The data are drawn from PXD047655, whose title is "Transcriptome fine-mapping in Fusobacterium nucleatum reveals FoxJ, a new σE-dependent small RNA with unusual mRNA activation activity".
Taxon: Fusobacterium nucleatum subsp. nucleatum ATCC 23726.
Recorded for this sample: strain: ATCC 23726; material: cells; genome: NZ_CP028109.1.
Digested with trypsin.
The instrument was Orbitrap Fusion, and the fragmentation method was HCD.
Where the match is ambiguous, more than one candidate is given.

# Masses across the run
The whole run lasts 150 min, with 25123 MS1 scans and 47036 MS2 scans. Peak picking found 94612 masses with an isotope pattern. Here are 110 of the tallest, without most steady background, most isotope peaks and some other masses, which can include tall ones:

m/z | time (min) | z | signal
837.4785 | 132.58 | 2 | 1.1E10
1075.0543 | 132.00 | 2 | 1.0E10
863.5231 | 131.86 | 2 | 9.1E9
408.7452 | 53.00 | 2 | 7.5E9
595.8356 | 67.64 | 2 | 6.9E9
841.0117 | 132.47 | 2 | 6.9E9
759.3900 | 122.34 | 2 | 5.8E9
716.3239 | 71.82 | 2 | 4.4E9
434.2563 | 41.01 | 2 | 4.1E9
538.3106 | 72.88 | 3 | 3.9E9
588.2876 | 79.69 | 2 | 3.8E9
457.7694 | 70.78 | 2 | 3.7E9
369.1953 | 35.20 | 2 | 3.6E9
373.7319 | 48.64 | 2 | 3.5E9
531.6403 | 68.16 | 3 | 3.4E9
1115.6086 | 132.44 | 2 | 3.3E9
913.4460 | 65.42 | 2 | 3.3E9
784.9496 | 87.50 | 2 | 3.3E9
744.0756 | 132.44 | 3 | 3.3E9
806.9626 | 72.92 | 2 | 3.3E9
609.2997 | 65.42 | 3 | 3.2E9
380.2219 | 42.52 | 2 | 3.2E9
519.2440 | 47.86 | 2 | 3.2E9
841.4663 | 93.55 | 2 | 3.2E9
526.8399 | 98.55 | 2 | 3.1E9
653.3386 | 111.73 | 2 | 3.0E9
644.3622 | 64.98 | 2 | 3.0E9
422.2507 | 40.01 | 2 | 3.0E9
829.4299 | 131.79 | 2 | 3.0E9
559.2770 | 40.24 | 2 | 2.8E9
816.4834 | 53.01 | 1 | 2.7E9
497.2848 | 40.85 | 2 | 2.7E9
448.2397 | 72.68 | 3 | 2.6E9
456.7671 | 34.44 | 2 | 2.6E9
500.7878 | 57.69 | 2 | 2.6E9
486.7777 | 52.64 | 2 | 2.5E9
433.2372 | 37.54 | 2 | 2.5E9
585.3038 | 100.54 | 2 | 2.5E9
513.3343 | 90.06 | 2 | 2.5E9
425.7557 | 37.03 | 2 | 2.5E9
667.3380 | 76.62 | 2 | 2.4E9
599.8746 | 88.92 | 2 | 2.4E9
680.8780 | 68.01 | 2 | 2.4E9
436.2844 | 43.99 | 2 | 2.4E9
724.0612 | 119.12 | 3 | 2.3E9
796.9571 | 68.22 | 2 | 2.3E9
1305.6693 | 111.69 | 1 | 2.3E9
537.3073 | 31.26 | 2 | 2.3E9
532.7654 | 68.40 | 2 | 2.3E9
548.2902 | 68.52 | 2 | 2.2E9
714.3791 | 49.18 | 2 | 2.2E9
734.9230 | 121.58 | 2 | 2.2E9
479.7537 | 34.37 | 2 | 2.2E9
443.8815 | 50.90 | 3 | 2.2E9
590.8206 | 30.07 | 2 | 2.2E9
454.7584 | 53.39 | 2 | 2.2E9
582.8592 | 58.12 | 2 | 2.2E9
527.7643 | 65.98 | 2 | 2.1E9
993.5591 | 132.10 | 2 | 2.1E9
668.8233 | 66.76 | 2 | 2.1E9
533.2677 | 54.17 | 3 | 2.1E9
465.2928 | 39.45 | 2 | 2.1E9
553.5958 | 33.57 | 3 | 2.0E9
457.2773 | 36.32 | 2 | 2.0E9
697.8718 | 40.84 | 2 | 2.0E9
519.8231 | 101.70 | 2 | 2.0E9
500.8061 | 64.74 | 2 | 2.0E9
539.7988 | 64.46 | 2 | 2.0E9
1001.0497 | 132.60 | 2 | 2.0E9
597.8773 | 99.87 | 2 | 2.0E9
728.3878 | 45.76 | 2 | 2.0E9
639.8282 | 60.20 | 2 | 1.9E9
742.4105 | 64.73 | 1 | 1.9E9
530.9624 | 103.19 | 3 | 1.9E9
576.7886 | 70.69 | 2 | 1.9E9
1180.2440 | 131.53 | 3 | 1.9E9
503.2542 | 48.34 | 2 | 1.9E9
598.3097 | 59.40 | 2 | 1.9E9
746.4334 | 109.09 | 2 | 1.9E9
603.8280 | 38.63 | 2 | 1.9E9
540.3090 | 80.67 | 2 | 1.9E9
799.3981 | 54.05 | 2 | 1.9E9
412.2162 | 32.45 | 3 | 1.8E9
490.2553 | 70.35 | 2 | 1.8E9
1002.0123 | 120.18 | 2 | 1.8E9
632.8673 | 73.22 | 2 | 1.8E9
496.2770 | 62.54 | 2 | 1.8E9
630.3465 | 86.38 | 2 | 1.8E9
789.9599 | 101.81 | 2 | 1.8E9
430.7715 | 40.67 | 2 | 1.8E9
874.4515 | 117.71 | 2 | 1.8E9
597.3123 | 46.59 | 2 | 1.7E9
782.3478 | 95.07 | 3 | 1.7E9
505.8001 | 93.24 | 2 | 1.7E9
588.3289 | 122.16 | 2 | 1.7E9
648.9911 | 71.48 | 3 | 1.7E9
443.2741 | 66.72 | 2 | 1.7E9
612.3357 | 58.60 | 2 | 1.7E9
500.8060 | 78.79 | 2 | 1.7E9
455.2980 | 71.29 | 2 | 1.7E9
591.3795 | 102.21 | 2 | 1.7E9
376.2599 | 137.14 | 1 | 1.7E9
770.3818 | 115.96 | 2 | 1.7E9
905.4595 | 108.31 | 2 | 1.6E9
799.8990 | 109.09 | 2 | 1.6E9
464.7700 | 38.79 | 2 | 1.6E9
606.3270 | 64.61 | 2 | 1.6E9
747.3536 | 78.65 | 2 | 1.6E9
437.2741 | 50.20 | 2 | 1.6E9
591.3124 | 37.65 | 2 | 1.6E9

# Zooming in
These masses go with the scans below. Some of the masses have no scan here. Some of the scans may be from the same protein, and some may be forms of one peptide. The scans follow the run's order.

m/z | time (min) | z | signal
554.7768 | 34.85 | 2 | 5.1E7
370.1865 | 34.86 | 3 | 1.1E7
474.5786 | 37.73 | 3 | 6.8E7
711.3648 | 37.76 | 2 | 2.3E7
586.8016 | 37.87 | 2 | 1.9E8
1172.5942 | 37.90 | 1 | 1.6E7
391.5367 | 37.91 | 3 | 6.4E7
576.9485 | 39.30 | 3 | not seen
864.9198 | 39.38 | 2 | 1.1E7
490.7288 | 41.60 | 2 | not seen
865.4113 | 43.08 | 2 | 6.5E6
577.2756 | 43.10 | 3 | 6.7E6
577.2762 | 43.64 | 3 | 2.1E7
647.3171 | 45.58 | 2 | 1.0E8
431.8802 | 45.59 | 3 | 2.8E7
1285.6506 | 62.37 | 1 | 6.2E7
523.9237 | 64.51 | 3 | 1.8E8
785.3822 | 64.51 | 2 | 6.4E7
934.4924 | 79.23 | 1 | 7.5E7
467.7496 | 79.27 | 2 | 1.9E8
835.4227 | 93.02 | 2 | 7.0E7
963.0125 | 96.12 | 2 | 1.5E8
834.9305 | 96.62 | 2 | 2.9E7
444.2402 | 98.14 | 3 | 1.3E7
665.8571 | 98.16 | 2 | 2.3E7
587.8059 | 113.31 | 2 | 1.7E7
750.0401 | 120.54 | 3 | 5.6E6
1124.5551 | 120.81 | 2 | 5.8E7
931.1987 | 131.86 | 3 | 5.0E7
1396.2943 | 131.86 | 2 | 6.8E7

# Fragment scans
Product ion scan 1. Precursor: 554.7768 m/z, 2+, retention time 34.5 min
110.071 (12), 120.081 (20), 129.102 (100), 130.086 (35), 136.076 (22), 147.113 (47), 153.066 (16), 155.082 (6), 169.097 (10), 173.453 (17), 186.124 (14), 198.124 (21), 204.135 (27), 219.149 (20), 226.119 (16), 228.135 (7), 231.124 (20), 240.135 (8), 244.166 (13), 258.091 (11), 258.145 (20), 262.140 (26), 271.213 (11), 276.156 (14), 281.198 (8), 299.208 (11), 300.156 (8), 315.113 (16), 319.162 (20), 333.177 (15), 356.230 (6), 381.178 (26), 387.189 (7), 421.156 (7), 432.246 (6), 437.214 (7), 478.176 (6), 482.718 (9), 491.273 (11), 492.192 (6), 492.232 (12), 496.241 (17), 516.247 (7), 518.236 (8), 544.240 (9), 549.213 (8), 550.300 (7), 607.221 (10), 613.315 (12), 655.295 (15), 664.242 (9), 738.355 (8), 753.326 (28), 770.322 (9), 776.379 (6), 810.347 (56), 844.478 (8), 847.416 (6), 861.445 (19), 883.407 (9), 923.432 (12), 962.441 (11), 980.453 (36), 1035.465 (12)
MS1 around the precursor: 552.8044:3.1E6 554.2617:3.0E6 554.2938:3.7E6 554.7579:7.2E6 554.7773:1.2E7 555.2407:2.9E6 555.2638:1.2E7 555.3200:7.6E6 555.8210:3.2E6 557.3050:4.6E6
Putative peptide: KGIGPC[Carbamidomethyl]YADK - firm, 99%
Annotation:
- y1-H2O, 129.102
- y1-NH3, 130.086
- imm(Y), 136.076
- y1, 147.113
- b2-NH3, 169.097
- b2, 186.124
- int. GIG, 228.135
- y2, 262.140
- a3, 271.213
- b3-H2O, 281.198
- b3, 299.208
- int. GPC[Carbamidomethyl], 315.113
- y3, 333.177
- b4, 356.230
- int. PC[Carbamidomethyl]Y, 421.156
- int. GPC[Carbamidomethyl]Y, 478.176
- int. PC[Carbamidomethyl]YA, 492.192
- y4, 496.241
- int. PC[Carbamidomethyl]YAD, 607.221
- b6, 613.315
- y6, 753.326
- b7, 776.379
- y7, 810.347
- b8, 847.416
- y8, 923.432
- b9, 962.441
- y9, 980.453

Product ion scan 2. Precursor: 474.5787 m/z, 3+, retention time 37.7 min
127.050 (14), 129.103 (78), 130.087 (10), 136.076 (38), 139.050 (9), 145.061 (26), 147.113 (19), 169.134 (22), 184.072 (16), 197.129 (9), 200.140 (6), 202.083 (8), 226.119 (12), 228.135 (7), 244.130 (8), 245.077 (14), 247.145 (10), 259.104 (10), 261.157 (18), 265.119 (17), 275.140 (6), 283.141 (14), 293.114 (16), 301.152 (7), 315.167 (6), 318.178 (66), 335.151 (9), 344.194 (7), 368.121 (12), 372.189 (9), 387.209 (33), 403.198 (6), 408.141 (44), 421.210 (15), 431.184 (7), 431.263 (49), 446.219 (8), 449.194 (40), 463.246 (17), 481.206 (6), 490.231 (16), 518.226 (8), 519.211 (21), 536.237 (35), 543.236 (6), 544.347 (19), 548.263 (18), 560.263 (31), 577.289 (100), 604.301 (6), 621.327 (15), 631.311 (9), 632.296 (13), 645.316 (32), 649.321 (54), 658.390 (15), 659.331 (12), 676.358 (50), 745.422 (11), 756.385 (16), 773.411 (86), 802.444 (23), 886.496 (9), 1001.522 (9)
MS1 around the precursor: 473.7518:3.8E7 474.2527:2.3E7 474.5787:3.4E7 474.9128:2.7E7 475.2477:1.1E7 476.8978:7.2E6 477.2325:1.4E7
Putative peptide: KYEDLPVNC[Carbamidomethyl]RK - firm, 99%
Annotation:
- y1-H2O, 129.103
- y1-NH3, 130.087
- imm(Y), 136.076
- y1, 147.113
- int. PV-CO, 169.134
- int. PV, 197.129
- int. ED, 245.077
- int. YE-CO, 265.119
- b2-NH3, 275.140
- int. YE, 293.114
- y6++, 387.209
- b3-H2O, 403.198
- int. YED, 408.141
- b3, 421.210
- int. NC[Carbamidomethyl]R, 431.184
- y3-NH3, 446.219
- y3, 463.246
- b4-H2O, 518.226
- b4-NH3, 519.211
- b4, 536.237
- b9++, 560.263
- y4, 577.289
- a5, 621.327
- b5-H2O, 631.311
- b5-NH3, 632.296
- b5, 649.321
- y5-NH3, 659.331
- y5, 676.358
- y6-NH3, 756.385
- y6, 773.411
- y7, 886.496
- y8, 1001.522
Probably co-isolated: GSGSNLLGNK [z=2] - b2 145.061, b3 202.083, y2 261.157, y3 318.178, y4 431.263, y5 544.347, y6 658.390, y7 745.422, y8 802.444

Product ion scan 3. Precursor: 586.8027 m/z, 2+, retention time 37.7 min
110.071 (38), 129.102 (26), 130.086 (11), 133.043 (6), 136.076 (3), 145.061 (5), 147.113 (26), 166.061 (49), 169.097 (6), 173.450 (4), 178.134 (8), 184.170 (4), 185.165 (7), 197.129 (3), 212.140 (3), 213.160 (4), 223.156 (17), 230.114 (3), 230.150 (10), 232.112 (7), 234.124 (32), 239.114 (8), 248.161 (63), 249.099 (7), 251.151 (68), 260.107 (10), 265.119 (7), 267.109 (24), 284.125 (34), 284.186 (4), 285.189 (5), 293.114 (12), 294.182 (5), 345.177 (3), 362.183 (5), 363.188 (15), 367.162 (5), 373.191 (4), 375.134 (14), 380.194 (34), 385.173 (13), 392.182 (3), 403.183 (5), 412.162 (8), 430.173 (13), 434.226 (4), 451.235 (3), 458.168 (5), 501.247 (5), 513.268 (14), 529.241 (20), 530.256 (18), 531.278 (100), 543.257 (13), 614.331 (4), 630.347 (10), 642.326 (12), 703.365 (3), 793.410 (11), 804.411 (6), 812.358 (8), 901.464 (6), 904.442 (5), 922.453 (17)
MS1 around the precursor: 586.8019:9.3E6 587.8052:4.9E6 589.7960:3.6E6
Putative peptide: IHEYVPADTK - firm, 99%
Annotation:
- imm(H), 110.071
- y1-H2O, 129.102
- y1-NH3, 130.086
- imm(Y), 136.076
- y1, 147.113
- int. PA, 169.097
- int. VP, 197.129
- a2, 223.156
- y2-H2O, 230.150
- int. HE-CO, 239.114
- y2, 248.161
- int. HE-H2O, 249.099
- b2, 251.151
- int. EY-CO, 265.119
- int. HE, 267.109
- int. PAD, 284.125
- int. EY, 293.114
- y3-H2O, 345.177
- b3-H2O, 362.183
- y3, 363.188
- b3, 380.194
- int. PADT, 385.173
- int. EYV, 392.182
- int. HEY-H2O, 412.162
- int. HEY, 430.173
- y4, 434.226
- y5-H2O, 513.268
- int. HEYV, 529.241
- y9++, 530.256
- y5, 531.278
- b4, 543.257
- a5, 614.331
- y6, 630.347
- b5, 642.326
- y7, 793.410
- y8-H2O, 904.442
- y8, 922.453

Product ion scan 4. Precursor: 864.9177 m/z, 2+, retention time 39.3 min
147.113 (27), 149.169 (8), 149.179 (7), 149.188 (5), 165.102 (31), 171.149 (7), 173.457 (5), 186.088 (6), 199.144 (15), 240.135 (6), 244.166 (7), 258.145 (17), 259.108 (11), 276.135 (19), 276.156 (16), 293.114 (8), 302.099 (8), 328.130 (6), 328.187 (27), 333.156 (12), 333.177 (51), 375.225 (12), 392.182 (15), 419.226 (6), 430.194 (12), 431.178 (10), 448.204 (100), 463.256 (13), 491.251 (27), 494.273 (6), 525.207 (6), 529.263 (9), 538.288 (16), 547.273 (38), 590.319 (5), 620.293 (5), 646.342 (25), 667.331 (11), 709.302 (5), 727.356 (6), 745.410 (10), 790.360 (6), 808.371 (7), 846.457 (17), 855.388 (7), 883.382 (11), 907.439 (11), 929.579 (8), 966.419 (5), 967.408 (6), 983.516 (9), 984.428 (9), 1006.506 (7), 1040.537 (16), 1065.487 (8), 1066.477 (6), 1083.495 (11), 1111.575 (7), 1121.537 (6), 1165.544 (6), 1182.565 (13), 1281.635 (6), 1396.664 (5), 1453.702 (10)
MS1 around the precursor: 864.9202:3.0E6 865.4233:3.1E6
Putative peptide: FQGGNNAGHTVVVDGEK - firm, 99%
Annotation:
- y1, 147.113
- int. VV-CO, 171.149
- int. QG, 186.088
- int. VV, 199.144
- y2-H2O, 258.145
- b2-NH3, 259.108
- b2, 276.135
- y2, 276.156
- int. DGE, 302.099
- b3, 333.156
- y3, 333.177
- y4-H2O, 430.194
- y4-NH3, 431.178
- y4, 448.204
- y5-H2O, 529.263
- y5, 547.273
- y6, 646.342
- y7, 745.410
- y8, 846.457
- a9, 855.388
- b9, 883.382
- b10-H2O, 966.419
- b10-NH3, 967.408
- y9, 983.516
- b10, 984.428
- y10, 1040.537
- b11-H2O, 1065.487
- b11-NH3, 1066.477
- b11, 1083.495
- y11, 1111.575
- b12-NH3, 1165.544
- b12, 1182.565
- b13, 1281.635
- b14, 1396.664

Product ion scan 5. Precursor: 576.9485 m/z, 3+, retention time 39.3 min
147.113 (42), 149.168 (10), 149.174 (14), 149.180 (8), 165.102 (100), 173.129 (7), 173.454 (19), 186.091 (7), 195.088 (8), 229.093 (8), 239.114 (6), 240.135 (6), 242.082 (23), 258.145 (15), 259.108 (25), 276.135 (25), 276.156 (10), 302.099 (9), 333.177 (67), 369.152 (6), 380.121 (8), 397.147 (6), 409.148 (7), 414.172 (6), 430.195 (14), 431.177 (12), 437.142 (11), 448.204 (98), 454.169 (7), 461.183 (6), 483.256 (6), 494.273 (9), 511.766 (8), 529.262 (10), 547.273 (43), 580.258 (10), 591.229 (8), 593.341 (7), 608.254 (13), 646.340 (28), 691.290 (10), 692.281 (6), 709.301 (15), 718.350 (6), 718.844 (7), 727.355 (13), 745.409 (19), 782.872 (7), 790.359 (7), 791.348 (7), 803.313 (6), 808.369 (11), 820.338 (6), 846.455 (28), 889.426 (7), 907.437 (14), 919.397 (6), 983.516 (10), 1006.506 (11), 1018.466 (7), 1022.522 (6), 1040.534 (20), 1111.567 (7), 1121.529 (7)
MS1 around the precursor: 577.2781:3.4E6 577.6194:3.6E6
The same neutral mass as scan 4, at another charge and at about the same time. Shared peaks include scan 4's y4, y5, y6, y7, y8, y9, y10 and y11.
Putative peptide: FQGGNNAGHTVVVDGEK - firm, 99%
Annotation:
- y1, 147.113
- int. GH, 195.088
- int. NN, 229.093
- int. HT, 239.114
- y2-H2O, 258.145
- b2-NH3, 259.108
- b2, 276.135
- y2, 276.156
- int. DGE, 302.099
- y3, 333.177
- y4-H2O, 430.195
- y4-NH3, 431.177
- y4, 448.204
- y9-H2O++, 483.256
- y10-H2O++, 511.766
- y5-H2O, 529.262
- y5, 547.273
- y6, 646.340
- y7, 745.409
- y8, 846.455
- y9, 983.516
- y10-H2O, 1022.522
- y10, 1040.534
- y11, 1111.567

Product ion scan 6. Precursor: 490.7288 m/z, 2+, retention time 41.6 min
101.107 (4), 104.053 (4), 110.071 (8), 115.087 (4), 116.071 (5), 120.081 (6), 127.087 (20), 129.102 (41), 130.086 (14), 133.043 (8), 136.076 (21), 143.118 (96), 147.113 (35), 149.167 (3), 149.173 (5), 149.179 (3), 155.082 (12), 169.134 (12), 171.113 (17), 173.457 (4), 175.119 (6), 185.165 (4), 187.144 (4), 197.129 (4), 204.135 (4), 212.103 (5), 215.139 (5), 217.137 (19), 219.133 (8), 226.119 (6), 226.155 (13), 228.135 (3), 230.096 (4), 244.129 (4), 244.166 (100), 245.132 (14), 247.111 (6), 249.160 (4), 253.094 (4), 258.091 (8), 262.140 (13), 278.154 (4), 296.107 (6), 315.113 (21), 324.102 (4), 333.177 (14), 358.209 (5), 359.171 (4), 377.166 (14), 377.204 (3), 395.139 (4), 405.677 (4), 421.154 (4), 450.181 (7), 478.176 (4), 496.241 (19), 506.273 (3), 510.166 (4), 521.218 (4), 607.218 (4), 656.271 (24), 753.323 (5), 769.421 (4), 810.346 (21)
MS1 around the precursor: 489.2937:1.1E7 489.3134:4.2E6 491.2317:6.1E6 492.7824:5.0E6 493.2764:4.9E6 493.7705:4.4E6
Relative to scan 1, this peptide measures about 128.10 Da lighter. The peaks in common include that scan's y1, y2, y3, y4, y6 and y7. Shifted by that mass: that scan's b3 to 171.113 (b2 here), b4 to 228.135 (b3 here).
Putative peptide: GIGPC[Carbamidomethyl]YADK - firm, 99%
Annotation:
- imm(K), 101.107
- int. GP-CO, 127.087
- y1-H2O, 129.102
- y1-NH3, 130.086
- imm(C(cam)), 133.043
- imm(Y), 136.076
- a2, 143.118
- y1, 147.113
- int. GP, 155.082
- b2, 171.113
- b3, 228.135
- int. PC[Carbamidomethyl]-CO, 230.096
- y2-H2O, 244.129
- int. PC[Carbamidomethyl], 258.091
- y2, 262.140
- int. C[Carbamidomethyl]Y-CO, 296.107
- int. GPC[Carbamidomethyl], 315.113
- int. C[Carbamidomethyl]Y, 324.102
- y3, 333.177
- y6++, 377.166
- int. C[Carbamidomethyl]YA, 395.139
- y7++, 405.677
- int. PC[Carbamidomethyl]Y, 421.154
- int. GPC[Carbamidomethyl]Y, 478.176
- y4, 496.241
- int. C[Carbamidomethyl]YAD, 510.166
- int. PC[Carbamidomethyl]YAD, 607.218
- y5, 656.271
- y6, 753.323
- y7, 810.346

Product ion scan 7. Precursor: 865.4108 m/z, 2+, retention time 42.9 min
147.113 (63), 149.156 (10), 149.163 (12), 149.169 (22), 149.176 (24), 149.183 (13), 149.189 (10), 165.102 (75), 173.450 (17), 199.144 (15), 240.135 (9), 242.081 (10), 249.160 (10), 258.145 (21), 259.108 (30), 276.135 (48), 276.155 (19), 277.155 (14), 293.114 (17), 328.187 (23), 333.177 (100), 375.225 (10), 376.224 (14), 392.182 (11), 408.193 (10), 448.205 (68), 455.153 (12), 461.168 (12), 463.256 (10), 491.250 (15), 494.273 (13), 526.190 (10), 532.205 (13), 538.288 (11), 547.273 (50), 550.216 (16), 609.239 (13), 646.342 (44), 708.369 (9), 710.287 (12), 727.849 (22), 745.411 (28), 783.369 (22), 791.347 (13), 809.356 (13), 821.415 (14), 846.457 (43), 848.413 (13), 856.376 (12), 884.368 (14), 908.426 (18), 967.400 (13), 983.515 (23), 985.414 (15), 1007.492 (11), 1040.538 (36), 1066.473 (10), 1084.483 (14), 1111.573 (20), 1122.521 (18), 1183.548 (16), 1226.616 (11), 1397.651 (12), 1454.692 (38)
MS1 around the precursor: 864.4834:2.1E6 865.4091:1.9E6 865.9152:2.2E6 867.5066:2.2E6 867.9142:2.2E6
Against scan 5, the neutral mass is about 0.98 Da heavier. Recurring here: that scan's y4, y5, y6, y7, y8, y9, y10 and y11.
Putative peptide: FQGGNN[Deamidated]AGHTVVVDGEK - good, 85%; or FQGGN[Deamidated]NAGHTVVVDGEK - speculative, 15%
Too few site-determining ions to place the modification firmly.
Annotation under the best match:
- y1, 147.113
- int. VV, 199.144
- y2-H2O, 258.145
- b2-NH3, 259.108
- b2, 276.135
- y2, 276.155
- y3, 333.177
- y4, 448.205
- y5, 547.273
- y6, 646.342
- y7, 745.411
- y16-NH3++, 783.369
- y8, 846.457
- a9, 856.376
- b9, 884.368
- b10-H2O, 967.400
- y9, 983.515
- b10, 985.414
- y10, 1040.538
- b11-H2O, 1066.473
- b11, 1084.483
- y11, 1111.573
- b12, 1183.548
- b14, 1397.651

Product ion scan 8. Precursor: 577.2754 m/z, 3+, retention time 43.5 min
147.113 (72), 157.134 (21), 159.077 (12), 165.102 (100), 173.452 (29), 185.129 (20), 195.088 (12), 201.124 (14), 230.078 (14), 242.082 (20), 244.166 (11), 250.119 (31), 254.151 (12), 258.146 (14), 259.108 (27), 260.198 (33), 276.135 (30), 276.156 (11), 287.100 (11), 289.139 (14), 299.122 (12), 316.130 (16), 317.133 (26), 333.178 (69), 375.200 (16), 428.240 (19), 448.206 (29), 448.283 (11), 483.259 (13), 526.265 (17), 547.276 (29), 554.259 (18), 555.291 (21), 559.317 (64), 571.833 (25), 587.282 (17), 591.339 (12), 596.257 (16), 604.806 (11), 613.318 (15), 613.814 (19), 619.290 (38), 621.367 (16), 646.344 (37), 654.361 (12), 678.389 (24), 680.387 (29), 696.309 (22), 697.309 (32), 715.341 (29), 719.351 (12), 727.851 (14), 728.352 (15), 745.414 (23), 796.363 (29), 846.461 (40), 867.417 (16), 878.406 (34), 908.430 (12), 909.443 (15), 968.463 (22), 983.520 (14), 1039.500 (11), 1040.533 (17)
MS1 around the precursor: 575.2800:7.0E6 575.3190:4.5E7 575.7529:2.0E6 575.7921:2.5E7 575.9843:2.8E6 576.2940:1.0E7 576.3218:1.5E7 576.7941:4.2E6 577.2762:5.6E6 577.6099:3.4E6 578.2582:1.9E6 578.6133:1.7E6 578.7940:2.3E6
The same neutral mass as scan 7, in a different charge state. A modification may sit on another residue here, which would move the fragments between the two sites. The peaks in common include scan 7's y3, y4, y5, y6, y7, y8, y9 and y10.
Putative peptide: FQGGN[Deamidated]NAGHTVVVDGEK - fair, 70%; or FQGGNN[Deamidated]AGHTVVVDGEK - speculative, 25%
Too few site-determining ions to place the modification firmly.
Annotation under the best match:
- y1, 147.113
- int. GGN[Deamidated], 230.078
- y2-H2O, 258.146
- b2-NH3, 259.108
- b2, 276.135
- y2, 276.156
- int. GN[Deamidated]N, 287.100
- b3-NH3, 316.130
- y3, 333.178
- y4, 448.206
- y9-H2O++, 483.259
- y5, 547.276
- y12-NH3++, 604.806
- y12++, 613.318
- y12++ isotope, 613.814
- y6, 646.344
- y7, 745.414
- y8, 846.461
- y9, 983.520
- y10, 1040.533

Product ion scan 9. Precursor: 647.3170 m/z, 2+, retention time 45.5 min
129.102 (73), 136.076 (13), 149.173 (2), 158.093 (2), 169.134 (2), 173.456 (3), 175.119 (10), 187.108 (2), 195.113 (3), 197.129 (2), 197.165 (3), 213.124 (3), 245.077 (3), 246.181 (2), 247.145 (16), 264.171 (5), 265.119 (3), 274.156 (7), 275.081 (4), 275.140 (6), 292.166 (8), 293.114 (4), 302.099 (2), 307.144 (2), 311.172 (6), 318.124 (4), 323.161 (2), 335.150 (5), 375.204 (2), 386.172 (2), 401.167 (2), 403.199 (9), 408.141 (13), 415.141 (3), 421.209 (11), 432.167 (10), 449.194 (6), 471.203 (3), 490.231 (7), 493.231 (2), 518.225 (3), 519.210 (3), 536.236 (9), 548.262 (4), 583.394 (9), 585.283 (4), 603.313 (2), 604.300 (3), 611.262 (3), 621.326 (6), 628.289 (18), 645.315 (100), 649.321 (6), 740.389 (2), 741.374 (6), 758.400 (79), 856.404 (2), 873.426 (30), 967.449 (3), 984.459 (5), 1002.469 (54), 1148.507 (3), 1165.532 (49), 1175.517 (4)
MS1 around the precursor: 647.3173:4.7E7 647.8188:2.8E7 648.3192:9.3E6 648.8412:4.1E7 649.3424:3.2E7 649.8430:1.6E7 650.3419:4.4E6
Against scan 2, the neutral mass is about 128.09 Da lighter. Recurring here: scan 2's b3, b4 and b5. Moved by the same mass, divided by the ion's charge: scan 2's y3 to 335.150 (y2 here), y4 to 449.194 (y3 here), y5 to 548.262 (y4 here), y6 to 645.315 (y5 here), y6++ to 323.161 (y5++ here).
Putative peptide: KYEDLPVNC[Carbamidomethyl]R - firm, 99%
Annotation:
- imm(Y), 136.076
- y1-NH3, 158.093
- int. PV-CO, 169.134
- y1, 175.119
- int. PV, 197.129
- int. ED, 245.077
- a2, 264.171
- int. YE-CO, 265.119
- b2-H2O, 274.156
- int. NC[Carbamidomethyl], 275.081
- b2-NH3, 275.140
- b2, 292.166
- int. YE, 293.114
- int. PVN, 311.172
- y2-NH3, 318.124
- y5++, 323.161
- y2, 335.150
- b3-H2O, 403.199
- int. YED, 408.141
- b3, 421.209
- y3-NH3, 432.167
- y3, 449.194
- int. PVNC[Carbamidomethyl], 471.203
- y8-NH3++, 493.231
- b4-H2O, 518.225
- b4-NH3, 519.210
- b4, 536.236
- y4, 548.262
- a5, 621.326
- y5-NH3, 628.289
- y5, 645.315
- b5, 649.321
- y6-NH3, 741.374
- y6, 758.400
- y7-NH3, 856.404
- y7, 873.426
- y8-H2O, 984.459
- y8, 1002.469
- y9-NH3, 1148.507
- y9, 1165.532

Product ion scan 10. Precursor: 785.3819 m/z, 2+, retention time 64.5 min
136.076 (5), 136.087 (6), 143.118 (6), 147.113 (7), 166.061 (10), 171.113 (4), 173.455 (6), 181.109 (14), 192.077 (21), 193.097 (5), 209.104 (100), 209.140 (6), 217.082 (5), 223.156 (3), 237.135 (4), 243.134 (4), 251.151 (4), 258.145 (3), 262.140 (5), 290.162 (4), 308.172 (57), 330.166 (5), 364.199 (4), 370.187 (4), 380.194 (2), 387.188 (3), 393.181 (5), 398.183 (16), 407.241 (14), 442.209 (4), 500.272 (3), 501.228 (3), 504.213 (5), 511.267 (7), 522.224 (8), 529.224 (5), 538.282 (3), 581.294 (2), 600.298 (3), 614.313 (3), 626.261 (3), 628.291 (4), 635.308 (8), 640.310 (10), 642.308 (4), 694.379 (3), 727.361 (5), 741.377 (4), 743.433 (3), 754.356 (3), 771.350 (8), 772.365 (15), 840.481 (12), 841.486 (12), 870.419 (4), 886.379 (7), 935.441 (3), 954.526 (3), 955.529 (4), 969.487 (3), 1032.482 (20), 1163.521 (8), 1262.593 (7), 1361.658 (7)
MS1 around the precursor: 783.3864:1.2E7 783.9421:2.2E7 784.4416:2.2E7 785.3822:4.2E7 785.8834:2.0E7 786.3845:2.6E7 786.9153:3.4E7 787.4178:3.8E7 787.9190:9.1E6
Putative peptide: AHVVMPYHIEMDK - firm, 99%
Annotation:
- imm(Y), 136.076
- y1, 147.113
- a2, 181.109
- b2, 209.104
- int. HV-CO, 209.140
- int. HI-CO, 223.156
- int. HV, 237.135
- int. IE, 243.134
- int. HI, 251.151
- y2, 262.140
- b3-H2O, 290.162
- b3, 308.172
- int. HIE, 380.194
- y3, 393.181
- int. PYH, 398.183
- b4, 407.241
- y4-H2O, 504.213
- int. PYHI, 511.267
- y4, 522.224
- int. MPYH, 529.224
- b5, 538.282
- y5, 635.308
- int. PYHIE, 640.310
- y6-H2O, 754.356
- int. PYHIEM, 771.350
- y6, 772.365
- y8, 1032.482
- y9, 1163.521
- y10, 1262.593
- y11, 1361.658
Probably co-isolated: AVSELINPPKEELK [z=2] - b2 171.113, b3 258.145, b4 387.188, b5 500.272, y6 743.433, y7 840.481, y8 954.526

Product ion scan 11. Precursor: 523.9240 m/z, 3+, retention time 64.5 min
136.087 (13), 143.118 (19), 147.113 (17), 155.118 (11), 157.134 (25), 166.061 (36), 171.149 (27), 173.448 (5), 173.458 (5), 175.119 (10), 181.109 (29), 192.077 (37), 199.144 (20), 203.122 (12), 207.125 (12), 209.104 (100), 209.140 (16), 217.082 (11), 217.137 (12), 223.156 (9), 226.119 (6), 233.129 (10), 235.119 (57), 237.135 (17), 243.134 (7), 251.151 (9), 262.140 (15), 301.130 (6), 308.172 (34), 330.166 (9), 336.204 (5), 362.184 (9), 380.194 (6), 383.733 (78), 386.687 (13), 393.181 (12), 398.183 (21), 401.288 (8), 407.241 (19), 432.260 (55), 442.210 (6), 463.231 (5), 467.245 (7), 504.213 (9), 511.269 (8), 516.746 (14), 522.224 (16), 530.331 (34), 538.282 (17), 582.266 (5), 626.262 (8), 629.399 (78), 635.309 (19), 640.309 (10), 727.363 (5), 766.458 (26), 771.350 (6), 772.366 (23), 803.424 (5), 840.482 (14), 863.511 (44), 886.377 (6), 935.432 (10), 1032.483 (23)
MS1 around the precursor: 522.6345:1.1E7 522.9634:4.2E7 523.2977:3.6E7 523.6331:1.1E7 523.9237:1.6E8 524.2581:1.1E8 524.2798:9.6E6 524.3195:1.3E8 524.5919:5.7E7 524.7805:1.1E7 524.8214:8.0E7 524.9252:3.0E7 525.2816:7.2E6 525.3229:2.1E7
The same neutral mass as scan 10, in a different charge state and at about the same time. Recurring here: that scan's b5, y1, y2, y3, y4, y5, y6 and y8.
Putative peptide: AHVVMPYHIEMDK - firm, 99%
Annotation:
- y1, 147.113
- a2, 181.109
- b2, 209.104
- y2, 262.140
- b3, 308.172
- int. HVV, 336.204
- int. HIE-H2O, 362.184
- int. HIE, 380.194
- y6++, 386.687
- y3, 393.181
- int. PYH, 398.183
- b4, 407.241
- int. HVVM, 467.245
- y4-H2O, 504.213
- int. PYHI, 511.269
- y8++, 516.746
- y4, 522.224
- b5, 538.282
- y9++, 582.266
- y5, 635.309
- int. PYHIE, 640.309
- int. PYHIEM, 771.350
- y6, 772.366
- y7, 935.432
- y8, 1032.483
Probably co-isolated: AIPHVEIIR [z=2] - y1 175.119, y3 401.288, y4 530.331, y5 629.399, y6 766.458, y7 863.511

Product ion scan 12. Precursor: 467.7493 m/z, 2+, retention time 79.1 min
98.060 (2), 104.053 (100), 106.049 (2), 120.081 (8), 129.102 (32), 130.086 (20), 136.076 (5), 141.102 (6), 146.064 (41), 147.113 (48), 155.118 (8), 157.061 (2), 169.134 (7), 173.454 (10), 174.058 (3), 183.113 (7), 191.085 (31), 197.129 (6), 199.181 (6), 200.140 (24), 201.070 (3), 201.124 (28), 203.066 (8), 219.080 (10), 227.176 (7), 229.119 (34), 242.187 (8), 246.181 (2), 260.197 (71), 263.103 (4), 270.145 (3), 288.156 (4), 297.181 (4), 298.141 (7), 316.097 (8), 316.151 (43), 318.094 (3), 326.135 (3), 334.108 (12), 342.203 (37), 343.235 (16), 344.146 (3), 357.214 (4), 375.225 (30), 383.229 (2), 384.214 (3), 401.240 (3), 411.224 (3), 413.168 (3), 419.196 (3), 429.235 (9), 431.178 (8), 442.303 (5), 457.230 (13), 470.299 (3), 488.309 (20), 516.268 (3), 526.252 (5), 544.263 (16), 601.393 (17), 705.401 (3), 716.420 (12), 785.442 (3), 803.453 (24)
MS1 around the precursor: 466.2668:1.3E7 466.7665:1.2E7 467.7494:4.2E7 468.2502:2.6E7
Putative peptide: MSDLLDLK - firm, 99%
Annotation:
- imm(M), 104.053
- y1-H2O, 129.102
- y1-NH3, 130.086
- y1, 147.113
- a2, 191.085
- int. LL-CO, 199.181
- b2-H2O, 201.070
- int. DL-CO, 201.124
- int. SD, 203.066
- b2, 219.080
- int. LL, 227.176
- int. DL, 229.119
- y2-H2O, 242.187
- y2, 260.197
- int. SDL-H2O, 298.141
- b3-H2O, 316.097
- int. SDL, 316.151
- b3, 334.108
- int. DLL, 342.203
- y3-H2O, 357.214
- y3, 375.225
- int. SDLL, 429.235
- int. DLLD, 457.230
- y4-H2O, 470.299
- y4, 488.309
- y5, 601.393
- y6, 716.420
- y7-H2O, 785.442
- y7, 803.453

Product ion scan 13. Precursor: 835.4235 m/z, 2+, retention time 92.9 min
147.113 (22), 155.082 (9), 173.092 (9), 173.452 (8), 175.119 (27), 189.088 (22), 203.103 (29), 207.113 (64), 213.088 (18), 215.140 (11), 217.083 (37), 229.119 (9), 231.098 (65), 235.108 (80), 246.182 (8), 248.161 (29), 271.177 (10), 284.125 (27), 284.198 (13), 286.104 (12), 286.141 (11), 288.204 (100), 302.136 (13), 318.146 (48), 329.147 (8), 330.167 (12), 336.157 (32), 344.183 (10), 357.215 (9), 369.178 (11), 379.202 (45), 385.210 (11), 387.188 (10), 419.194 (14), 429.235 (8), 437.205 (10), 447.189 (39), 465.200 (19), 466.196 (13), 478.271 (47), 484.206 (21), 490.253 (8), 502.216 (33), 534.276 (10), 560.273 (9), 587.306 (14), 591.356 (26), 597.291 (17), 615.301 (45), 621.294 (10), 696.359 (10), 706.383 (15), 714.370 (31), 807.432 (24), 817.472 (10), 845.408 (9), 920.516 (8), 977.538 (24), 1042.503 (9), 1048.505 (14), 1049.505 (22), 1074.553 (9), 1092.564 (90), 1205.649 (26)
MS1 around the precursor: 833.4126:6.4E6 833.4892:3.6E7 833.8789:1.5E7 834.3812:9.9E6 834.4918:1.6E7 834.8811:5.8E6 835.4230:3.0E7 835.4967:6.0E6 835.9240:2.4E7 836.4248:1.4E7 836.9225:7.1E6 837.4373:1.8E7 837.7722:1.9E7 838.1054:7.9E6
Putative peptide: YATEIN[Deamidated]GLTDIVMTK - firm, 99%
Annotation:
- y1, 147.113
- int. AT-H2O, 155.082
- int. AT, 173.092
- int. TD-CO, 189.088
- int. TE-CO, 203.103
- a2, 207.113
- int. TE-H2O, 213.088
- int. LT, 215.140
- int. TD, 217.083
- int. IN[Deamidated], 229.119
- int. TE, 231.098
- b2, 235.108
- y2, 248.161
- int. ATE-H2O, 284.125
- int. IN[Deamidated]G, 286.141
- int. ATE, 302.136
- b3-H2O, 318.146
- int. LTD, 330.167
- b3, 336.157
- int. TEI, 344.183
- y3, 379.202
- int. N[Deamidated]GLT, 387.188
- int. TDIV, 429.235
- a4, 437.205
- b4-H2O, 447.189
- b4, 465.200
- y4, 478.271
- b5-H2O, 560.273
- y5, 591.356
- y6, 706.383
- y7, 807.432
- b8-H2O, 845.408
- y8, 920.516
- y9, 977.538
- y10-H2O, 1074.553
- y10, 1092.564
- y11, 1205.649

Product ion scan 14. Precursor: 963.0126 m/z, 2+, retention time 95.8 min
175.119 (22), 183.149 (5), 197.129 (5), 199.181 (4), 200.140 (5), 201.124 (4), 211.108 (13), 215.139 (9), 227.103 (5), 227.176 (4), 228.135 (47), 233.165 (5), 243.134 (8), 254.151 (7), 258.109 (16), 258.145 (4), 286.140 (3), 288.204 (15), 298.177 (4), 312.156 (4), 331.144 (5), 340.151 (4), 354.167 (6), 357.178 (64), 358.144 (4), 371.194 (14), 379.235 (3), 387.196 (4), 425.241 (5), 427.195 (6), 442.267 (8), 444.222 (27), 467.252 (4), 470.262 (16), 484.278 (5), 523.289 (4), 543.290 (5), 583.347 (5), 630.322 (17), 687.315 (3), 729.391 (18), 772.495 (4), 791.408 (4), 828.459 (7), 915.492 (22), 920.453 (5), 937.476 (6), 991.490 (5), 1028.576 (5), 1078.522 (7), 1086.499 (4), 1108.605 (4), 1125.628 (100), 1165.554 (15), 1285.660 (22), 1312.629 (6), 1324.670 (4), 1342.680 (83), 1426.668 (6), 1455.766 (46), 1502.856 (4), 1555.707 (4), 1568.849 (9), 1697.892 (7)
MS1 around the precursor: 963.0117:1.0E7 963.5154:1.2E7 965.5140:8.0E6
Putative peptide: VQEILGC[Carbamidomethyl]PISVVSVGPDR - firm, 99%
Annotation:
- y1, 175.119
- int. IL-CO, 199.181
- a2, 200.140
- int. IS, 201.124
- b2-NH3, 211.108
- int. EI-CO, 215.139
- int. IL, 227.176
- b2, 228.135
- int. EI, 243.134
- int. VGP, 254.151
- int. QE, 258.109
- int. PIS, 298.177
- int. LGC[Carbamidomethyl], 331.144
- b3-NH3, 340.151
- b3, 357.178
- int. QEI, 371.194
- y3, 387.196
- y4-NH3, 427.195
- a4, 442.267
- y4, 444.222
- b4, 470.262
- int. QEIL, 484.278
- y5, 543.290
- b5, 583.347
- y6, 630.322
- y7, 729.391
- y8, 828.459
- y9, 915.492
- y10, 1028.576
- y11-NH3, 1108.605
- y11, 1125.628
- y12, 1285.660
- y13-H2O, 1324.670
- y13, 1342.680
- y14, 1455.766
- y15, 1568.849
- y16, 1697.892

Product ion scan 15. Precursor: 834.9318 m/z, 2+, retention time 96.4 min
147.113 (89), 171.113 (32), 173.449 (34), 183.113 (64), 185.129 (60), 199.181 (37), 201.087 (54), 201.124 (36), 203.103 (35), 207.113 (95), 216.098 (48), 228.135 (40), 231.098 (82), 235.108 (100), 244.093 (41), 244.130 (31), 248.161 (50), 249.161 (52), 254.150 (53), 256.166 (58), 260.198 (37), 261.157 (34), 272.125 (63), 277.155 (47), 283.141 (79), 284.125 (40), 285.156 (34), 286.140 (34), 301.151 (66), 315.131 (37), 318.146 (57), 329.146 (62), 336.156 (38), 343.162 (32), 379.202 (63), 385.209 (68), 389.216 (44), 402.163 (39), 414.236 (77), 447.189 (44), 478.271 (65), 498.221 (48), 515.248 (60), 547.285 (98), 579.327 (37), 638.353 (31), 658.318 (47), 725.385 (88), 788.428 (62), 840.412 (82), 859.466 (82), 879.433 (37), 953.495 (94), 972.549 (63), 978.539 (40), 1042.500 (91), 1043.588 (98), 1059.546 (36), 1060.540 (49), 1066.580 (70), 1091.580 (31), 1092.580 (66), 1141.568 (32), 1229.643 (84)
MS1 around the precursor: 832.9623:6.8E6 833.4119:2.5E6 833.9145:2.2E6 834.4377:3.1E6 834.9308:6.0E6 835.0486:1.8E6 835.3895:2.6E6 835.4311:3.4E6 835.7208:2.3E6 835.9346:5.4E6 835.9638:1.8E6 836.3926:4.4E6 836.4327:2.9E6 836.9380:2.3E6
Relative to scan 13, the neutral mass is about 0.98 Da lighter. Recurring here: that scan's b2, b3, y1, y2, y3 and y4. Moved by the same mass: that scan's y10 to 1091.580.
Putative peptide: YATEINGLTDIVMTK - firm, 99%
Annotation:
- y1, 147.113
- a2, 207.113
- b2, 235.108
- y2, 248.161
- b3-H2O, 318.146
- b3, 336.156
- y3, 379.202
- b4-H2O, 447.189
- y4, 478.271
- y10, 1091.580

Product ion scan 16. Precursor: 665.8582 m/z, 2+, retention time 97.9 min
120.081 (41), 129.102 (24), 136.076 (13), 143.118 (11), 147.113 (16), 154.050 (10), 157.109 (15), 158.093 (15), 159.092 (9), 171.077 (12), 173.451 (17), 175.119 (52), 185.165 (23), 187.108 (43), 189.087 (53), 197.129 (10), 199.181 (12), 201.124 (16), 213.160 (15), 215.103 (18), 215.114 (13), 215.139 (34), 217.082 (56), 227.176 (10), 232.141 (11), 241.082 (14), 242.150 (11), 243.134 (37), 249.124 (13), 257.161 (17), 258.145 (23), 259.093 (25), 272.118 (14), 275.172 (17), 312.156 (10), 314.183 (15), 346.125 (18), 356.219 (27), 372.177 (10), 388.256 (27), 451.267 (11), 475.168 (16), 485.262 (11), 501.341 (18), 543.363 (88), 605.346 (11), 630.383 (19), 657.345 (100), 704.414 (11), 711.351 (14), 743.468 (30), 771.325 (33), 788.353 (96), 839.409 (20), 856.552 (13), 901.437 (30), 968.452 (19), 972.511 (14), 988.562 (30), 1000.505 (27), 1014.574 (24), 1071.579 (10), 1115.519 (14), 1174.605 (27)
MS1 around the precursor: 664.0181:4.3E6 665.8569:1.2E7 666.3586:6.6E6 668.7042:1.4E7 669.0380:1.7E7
Putative peptide: RC[Carbamidomethyl]GWLDLVVGR - firm, 98%
Annotation:
- y1-H2O, 157.109
- y1-NH3, 158.093
- imm(W), 159.092
- y1, 175.119
- y2-NH3, 215.114
- y2, 232.141
- y3-NH3, 314.183
- y5, 543.363
- parent-NH3++, 657.345
- b6-NH3, 771.325
- b6, 788.353
- b7, 901.437
- a8, 972.511
- b8, 1000.505
- y9, 1014.574
- y10, 1174.605

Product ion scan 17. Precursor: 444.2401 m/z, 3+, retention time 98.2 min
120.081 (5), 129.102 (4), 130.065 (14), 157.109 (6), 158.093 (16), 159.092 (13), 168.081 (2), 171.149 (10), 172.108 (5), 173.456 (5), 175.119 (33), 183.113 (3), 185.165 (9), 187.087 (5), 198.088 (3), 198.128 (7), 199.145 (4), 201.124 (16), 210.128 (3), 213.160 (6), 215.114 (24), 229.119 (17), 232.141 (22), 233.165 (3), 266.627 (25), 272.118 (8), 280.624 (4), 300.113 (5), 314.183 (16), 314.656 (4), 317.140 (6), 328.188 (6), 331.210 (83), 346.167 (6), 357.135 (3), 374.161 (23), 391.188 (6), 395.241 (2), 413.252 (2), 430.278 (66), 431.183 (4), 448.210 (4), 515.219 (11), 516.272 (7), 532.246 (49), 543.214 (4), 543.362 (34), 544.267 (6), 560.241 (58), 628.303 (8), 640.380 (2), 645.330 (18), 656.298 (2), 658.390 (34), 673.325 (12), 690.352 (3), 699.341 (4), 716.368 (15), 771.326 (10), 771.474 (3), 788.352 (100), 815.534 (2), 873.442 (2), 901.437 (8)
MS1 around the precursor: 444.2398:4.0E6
The same neutral mass as scan 16, in a different charge state and at about the same time. Shared peaks include scan 16's b6, b7, y1, y2 and y5.
Putative peptide: RC[Carbamidomethyl]GWLDLVVGR - firm, 99%
Annotation:
- y1-H2O, 157.109
- y1-NH3, 158.093
- imm(W), 159.092
- int. VV-CO, 171.149
- y1, 175.119
- int. LV-CO, 185.165
- int. VV, 199.145
- int. LD-CO, 201.124
- int. LV, 213.160
- y2-NH3, 215.114
- int. LD, 229.119
- y2, 232.141
- b4++, 280.624
- b2-NH3, 300.113
- y3-NH3, 314.183
- b2, 317.140
- int. DLV, 328.188
- y3, 331.210
- a3, 346.167
- b3-NH3, 357.135
- b3, 374.161
- y4-NH3, 413.252
- y4, 430.278
- a4, 532.246
- b4-NH3, 543.214
- y5, 543.362
- b4, 560.241
- y6-H2O, 640.380
- a5, 645.330
- b5-NH3, 656.298
- y6, 658.390
- b5, 673.325
- b6-NH3, 771.326
- y7, 771.474
- b6, 788.352
- a7, 873.442
- b7, 901.437

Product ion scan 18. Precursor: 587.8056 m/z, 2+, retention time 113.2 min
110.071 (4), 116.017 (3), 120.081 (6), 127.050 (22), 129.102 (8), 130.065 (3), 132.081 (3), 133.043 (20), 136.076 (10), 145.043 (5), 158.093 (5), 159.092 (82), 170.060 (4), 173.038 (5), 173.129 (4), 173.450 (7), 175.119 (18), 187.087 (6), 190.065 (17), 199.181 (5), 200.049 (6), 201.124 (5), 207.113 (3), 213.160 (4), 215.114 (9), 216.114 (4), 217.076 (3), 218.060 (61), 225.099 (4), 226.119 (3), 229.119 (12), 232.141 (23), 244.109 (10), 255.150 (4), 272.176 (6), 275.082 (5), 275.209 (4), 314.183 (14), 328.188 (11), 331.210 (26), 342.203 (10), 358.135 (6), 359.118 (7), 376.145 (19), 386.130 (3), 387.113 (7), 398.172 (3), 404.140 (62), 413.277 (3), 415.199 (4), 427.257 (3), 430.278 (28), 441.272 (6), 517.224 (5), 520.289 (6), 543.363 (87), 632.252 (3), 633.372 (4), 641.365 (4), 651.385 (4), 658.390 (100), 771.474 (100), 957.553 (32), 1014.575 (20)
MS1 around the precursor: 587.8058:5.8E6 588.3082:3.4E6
Against scan 17, the neutral mass is about 156.10 Da lighter. The peaks in common include scan 17's y1, y2, y3, y4, y5, y6 and y7. Moved by the same mass: scan 17's b3 to 218.060 (b2 here), b4 to 404.140 (b3 here), b5 to 517.224 (b4 here), b6 to 632.252 (b5 here).
Putative peptide: C[Carbamidomethyl]GWLDLVVGR - firm, 99%
Annotation:
- a1, 133.043
- y1-NH3, 158.093
- imm(W), 159.092
- y1, 175.119
- a2, 190.065
- b2-H2O, 200.049
- int. LD-CO, 201.124
- int. LV, 213.160
- y2-NH3, 215.114
- int. GW-CO, 216.114
- b2, 218.060
- int. LD, 229.119
- y2, 232.141
- int. GW, 244.109
- y3-NH3, 314.183
- int. DLV, 328.188
- y3, 331.210
- int. LDL, 342.203
- a3, 376.145
- b3-H2O, 386.130
- b3, 404.140
- int. WLD, 415.199
- int. DLVV, 427.257
- y4, 430.278
- int. LDLV, 441.272
- b4, 517.224
- y5, 543.363
- b5, 632.252
- y6-NH3, 641.365
- y6, 658.390
- y7, 771.474
- y8, 957.553
- y9, 1014.575

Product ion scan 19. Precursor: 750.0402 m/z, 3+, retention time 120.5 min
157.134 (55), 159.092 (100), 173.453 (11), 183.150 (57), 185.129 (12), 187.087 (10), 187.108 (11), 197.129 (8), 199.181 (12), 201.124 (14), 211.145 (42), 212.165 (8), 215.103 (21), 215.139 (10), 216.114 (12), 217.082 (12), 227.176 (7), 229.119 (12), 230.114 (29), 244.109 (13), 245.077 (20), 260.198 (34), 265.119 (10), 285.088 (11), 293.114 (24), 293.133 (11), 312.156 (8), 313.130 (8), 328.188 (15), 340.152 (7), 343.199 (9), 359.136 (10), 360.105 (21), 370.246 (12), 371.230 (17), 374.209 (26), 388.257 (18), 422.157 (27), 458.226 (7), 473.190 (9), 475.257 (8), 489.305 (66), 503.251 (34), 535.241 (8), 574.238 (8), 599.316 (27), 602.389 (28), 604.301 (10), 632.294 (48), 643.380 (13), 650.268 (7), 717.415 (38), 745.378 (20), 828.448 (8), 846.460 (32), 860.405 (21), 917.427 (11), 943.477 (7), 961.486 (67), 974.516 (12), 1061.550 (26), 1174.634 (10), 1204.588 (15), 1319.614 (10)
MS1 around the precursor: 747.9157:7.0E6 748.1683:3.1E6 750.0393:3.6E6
Putative peptide: AIPIYEELDGWDEDITQIK - firm, 99%
Annotation:
- a2, 157.134
- imm(W), 159.092
- b2, 185.129
- y2, 260.198
- int. ITQ, 343.199
- int. DGW, 359.136
- int. DED, 360.105
- y3-H2O, 370.246
- y3-NH3, 371.230
- int. PIY, 374.209
- y3, 388.257
- int. YEE, 422.157
- int. DITQ, 458.226
- int. DEDI, 473.190
- y4, 489.305
- int. PIYE, 503.251
- int. IYEE, 535.241
- y5, 602.389
- int. PIYEE, 632.294
- y6, 717.415
- int. PIYEEL, 745.378
- y7-H2O, 828.448
- y7, 846.460
- y8-H2O, 943.477
- y8, 961.486
- y10, 1204.588
- y11, 1319.614

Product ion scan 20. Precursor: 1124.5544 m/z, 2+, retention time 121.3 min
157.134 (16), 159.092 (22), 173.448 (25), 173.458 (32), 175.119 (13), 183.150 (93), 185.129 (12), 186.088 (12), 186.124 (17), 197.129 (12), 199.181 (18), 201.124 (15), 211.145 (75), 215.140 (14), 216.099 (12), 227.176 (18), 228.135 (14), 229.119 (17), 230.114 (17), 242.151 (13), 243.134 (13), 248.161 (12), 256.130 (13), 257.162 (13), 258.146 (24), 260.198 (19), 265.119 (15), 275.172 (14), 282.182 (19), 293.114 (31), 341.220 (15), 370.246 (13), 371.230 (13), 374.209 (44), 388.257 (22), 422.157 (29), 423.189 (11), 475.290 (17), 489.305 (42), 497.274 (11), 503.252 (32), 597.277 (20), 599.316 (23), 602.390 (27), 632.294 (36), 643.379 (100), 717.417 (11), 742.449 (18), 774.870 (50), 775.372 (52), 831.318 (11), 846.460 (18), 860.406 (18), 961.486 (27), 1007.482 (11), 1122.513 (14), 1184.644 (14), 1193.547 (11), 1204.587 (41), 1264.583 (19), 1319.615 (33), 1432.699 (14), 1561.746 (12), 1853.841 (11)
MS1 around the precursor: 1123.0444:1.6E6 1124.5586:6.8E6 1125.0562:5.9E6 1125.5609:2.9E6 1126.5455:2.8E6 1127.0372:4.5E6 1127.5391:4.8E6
Same neutral mass as scan 19, in a different charge state. Recurring here: that scan's y3, y4, y5, y6, y7, y8, y10 and y11.
Putative peptide: AIPIYEELDGWDEDITQIK - firm, 99%
Annotation:
- a2, 157.134
- imm(W), 159.092
- b2, 185.129
- y2, 260.198
- b3, 282.182
- y3-H2O, 370.246
- y3-NH3, 371.230
- int. PIY, 374.209
- y3, 388.257
- int. YEE, 422.157
- y4, 489.305
- int. PIYE, 503.252
- y5, 602.390
- int. PIYEE, 632.294
- y6, 717.417
- y7, 846.460
- y8, 961.486
- y10, 1204.587
- y11, 1319.615
- y12, 1432.699
- y13, 1561.746
- y15, 1853.841

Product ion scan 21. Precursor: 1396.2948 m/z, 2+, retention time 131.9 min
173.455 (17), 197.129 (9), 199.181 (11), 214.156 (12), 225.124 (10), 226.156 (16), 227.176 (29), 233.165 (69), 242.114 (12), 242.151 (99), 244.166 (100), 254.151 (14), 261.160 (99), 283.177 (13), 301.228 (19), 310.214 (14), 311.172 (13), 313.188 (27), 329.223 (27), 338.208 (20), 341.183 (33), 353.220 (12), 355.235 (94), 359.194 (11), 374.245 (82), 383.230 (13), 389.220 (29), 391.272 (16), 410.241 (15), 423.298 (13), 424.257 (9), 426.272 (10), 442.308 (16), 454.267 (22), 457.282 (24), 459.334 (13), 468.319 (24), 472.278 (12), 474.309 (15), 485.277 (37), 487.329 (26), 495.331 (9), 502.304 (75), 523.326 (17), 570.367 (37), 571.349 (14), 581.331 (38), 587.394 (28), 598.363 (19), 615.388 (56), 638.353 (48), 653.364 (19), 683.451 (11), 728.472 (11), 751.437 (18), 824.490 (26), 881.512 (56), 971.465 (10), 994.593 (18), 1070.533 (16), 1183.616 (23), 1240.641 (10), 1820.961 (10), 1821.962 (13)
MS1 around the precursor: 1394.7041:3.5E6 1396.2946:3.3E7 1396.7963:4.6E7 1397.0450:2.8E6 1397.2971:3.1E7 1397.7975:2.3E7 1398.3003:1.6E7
Putative peptide: FILQLLPSGVLQAGTC[Carbamidomethyl]VIGPGVVIDPK - good, 90%
Annotation:
- int. IL-CO, 199.181
- int. LQ-CO, 214.156
- y2-H2O, 226.156
- int. IL, 227.176
- a2, 233.165
- int. PSG, 242.114
- int. LQ, 242.151
- y2, 244.166
- int. PGV, 254.151
- b2, 261.160
- int. GPGV, 311.172
- int. LQA, 313.188
- y3-H2O, 341.183
- int. PGVV, 353.220
- int. ILQ, 355.235
- y3, 359.194
- b3, 374.245
- y4-H2O, 454.267
- int. ILQL, 468.319
- y4, 472.278
- a4, 474.309
- b4-NH3, 485.277
- b4, 502.304
- y5, 571.349
- int. PGVVID, 581.331
- a5, 587.394
- b5-NH3, 598.363
- b5, 615.388
- b6, 728.472
- y8, 824.490
- y9, 881.512
- y10, 994.593

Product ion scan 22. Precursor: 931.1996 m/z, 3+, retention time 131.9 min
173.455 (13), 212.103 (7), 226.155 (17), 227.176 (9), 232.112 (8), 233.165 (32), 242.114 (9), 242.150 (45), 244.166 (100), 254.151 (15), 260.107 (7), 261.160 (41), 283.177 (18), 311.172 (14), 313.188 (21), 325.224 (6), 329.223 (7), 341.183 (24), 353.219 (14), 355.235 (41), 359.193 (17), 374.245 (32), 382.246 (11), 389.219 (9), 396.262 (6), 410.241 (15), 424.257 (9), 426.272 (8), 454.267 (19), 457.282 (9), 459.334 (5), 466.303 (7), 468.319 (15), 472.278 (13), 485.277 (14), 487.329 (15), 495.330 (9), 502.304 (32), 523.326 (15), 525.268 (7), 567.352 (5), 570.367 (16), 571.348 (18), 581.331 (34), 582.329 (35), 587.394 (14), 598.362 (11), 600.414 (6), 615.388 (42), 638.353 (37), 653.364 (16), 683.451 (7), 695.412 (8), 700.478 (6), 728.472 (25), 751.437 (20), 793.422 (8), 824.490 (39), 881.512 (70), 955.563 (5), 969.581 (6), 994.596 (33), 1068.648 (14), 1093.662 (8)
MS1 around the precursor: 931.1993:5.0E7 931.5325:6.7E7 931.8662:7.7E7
Same neutral mass as scan 21, at another charge and at about the same time. Shared peaks include scan 21's b6, y2, y3, y4, y5, y8, y9 and y10.
Putative peptide: FILQLLPSGVLQAGTC[Carbamidomethyl]VIGPGVVIDPK - firm, 99%
Annotation:
- int. GPG, 212.103
- y2-H2O, 226.155
- int. IL, 227.176
- int. C[Carbamidomethyl]V-CO, 232.112
- a2, 233.165
- int. PSG, 242.114
- int. LQ, 242.150
- y2, 244.166
- int. PGV, 254.151
- int. C[Carbamidomethyl]V, 260.107
- b2, 261.160
- int. GPGV, 311.172
- int. LQA, 313.188
- y3-H2O, 341.183
- int. PGVV, 353.219
- int. ILQ, 355.235
- y3, 359.193
- b3, 374.245
- y4-H2O, 454.267
- int. PGVVI, 466.303
- int. ILQL, 468.319
- y4, 472.278
- b4-NH3, 485.277
- b4, 502.304
- y5, 571.348
- int. PGVVID, 581.331
- int. PSGVLQ, 582.329
- a5, 587.394
- b5-NH3, 598.362
- b5, 615.388
- a6, 700.478
- b6, 728.472
- y8, 824.490
- y9, 881.512
- b9, 969.581
- y10, 994.596
- b10, 1068.648
- y11, 1093.662

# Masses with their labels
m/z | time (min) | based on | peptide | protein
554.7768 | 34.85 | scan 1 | KGIGPC[Carbamidomethyl]YADK | purA
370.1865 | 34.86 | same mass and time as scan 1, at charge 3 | KGIGPC[Carbamidomethyl]YADK | purA
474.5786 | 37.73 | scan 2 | KYEDLPVNC[Carbamidomethyl]RK | purA
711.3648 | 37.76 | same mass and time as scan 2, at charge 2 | KYEDLPVNC[Carbamidomethyl]RK | purA
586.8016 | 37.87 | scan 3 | IHEYVPADTK | purA
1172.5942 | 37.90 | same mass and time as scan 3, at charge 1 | IHEYVPADTK | purA
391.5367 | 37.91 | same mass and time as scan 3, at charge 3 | IHEYVPADTK | purA
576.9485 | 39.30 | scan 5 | FQGGNNAGHTVVVDGEK | purA
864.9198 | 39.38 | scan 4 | FQGGNNAGHTVVVDGEK | purA
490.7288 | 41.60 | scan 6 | GIGPC[Carbamidomethyl]YADK | purA
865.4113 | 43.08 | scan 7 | FQGGNN[Deamidated]AGHTVVVDGEK (site uncertain) | purA
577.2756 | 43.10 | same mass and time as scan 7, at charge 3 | FQGGNN[Deamidated]AGHTVVVDGEK (site uncertain) | purA
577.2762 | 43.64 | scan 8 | FQGGN[Deamidated]NAGHTVVVDGEK (site uncertain) | purA
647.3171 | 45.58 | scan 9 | KYEDLPVNC[Carbamidomethyl]R | purA
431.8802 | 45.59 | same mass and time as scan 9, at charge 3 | KYEDLPVNC[Carbamidomethyl]R | purA
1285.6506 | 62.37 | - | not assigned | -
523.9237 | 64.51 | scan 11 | AHVVMPYHIEMDK | a variant or close relative of purA
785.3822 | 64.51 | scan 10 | AHVVMPYHIEMDK | a variant or close relative of purA
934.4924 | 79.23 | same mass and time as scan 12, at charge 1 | MSDLLDLK | purA
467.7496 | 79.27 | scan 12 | MSDLLDLK | purA
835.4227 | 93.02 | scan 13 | YATEIN[Deamidated]GLTDIVMTK | purA
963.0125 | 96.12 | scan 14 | VQEILGC[Carbamidomethyl]PISVVSVGPDR | purA
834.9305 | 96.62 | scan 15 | YATEINGLTDIVMTK | purA
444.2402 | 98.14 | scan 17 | RC[Carbamidomethyl]GWLDLVVGR | purA
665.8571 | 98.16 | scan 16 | RC[Carbamidomethyl]GWLDLVVGR | purA
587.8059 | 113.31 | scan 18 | C[Carbamidomethyl]GWLDLVVGR | purA
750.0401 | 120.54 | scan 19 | AIPIYEELDGWDEDITQIK | purA
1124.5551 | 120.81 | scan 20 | AIPIYEELDGWDEDITQIK | purA
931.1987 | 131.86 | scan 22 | FILQLLPSGVLQAGTC[Carbamidomethyl]VIGPGVVIDPK | purA
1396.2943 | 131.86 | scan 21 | FILQLLPSGVLQAGTC[Carbamidomethyl]VIGPGVVIDPK | purA

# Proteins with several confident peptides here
- Scans 1, 2, 3, 4, 5, 6, 7, 8, 9, 10, 11, 12, 13, 14, 15, 16, 17, 18, 19, 20, 21 and 22: 14 peptides of Adenylosuccinate synthetase (purA, P58793) or of its close relatives.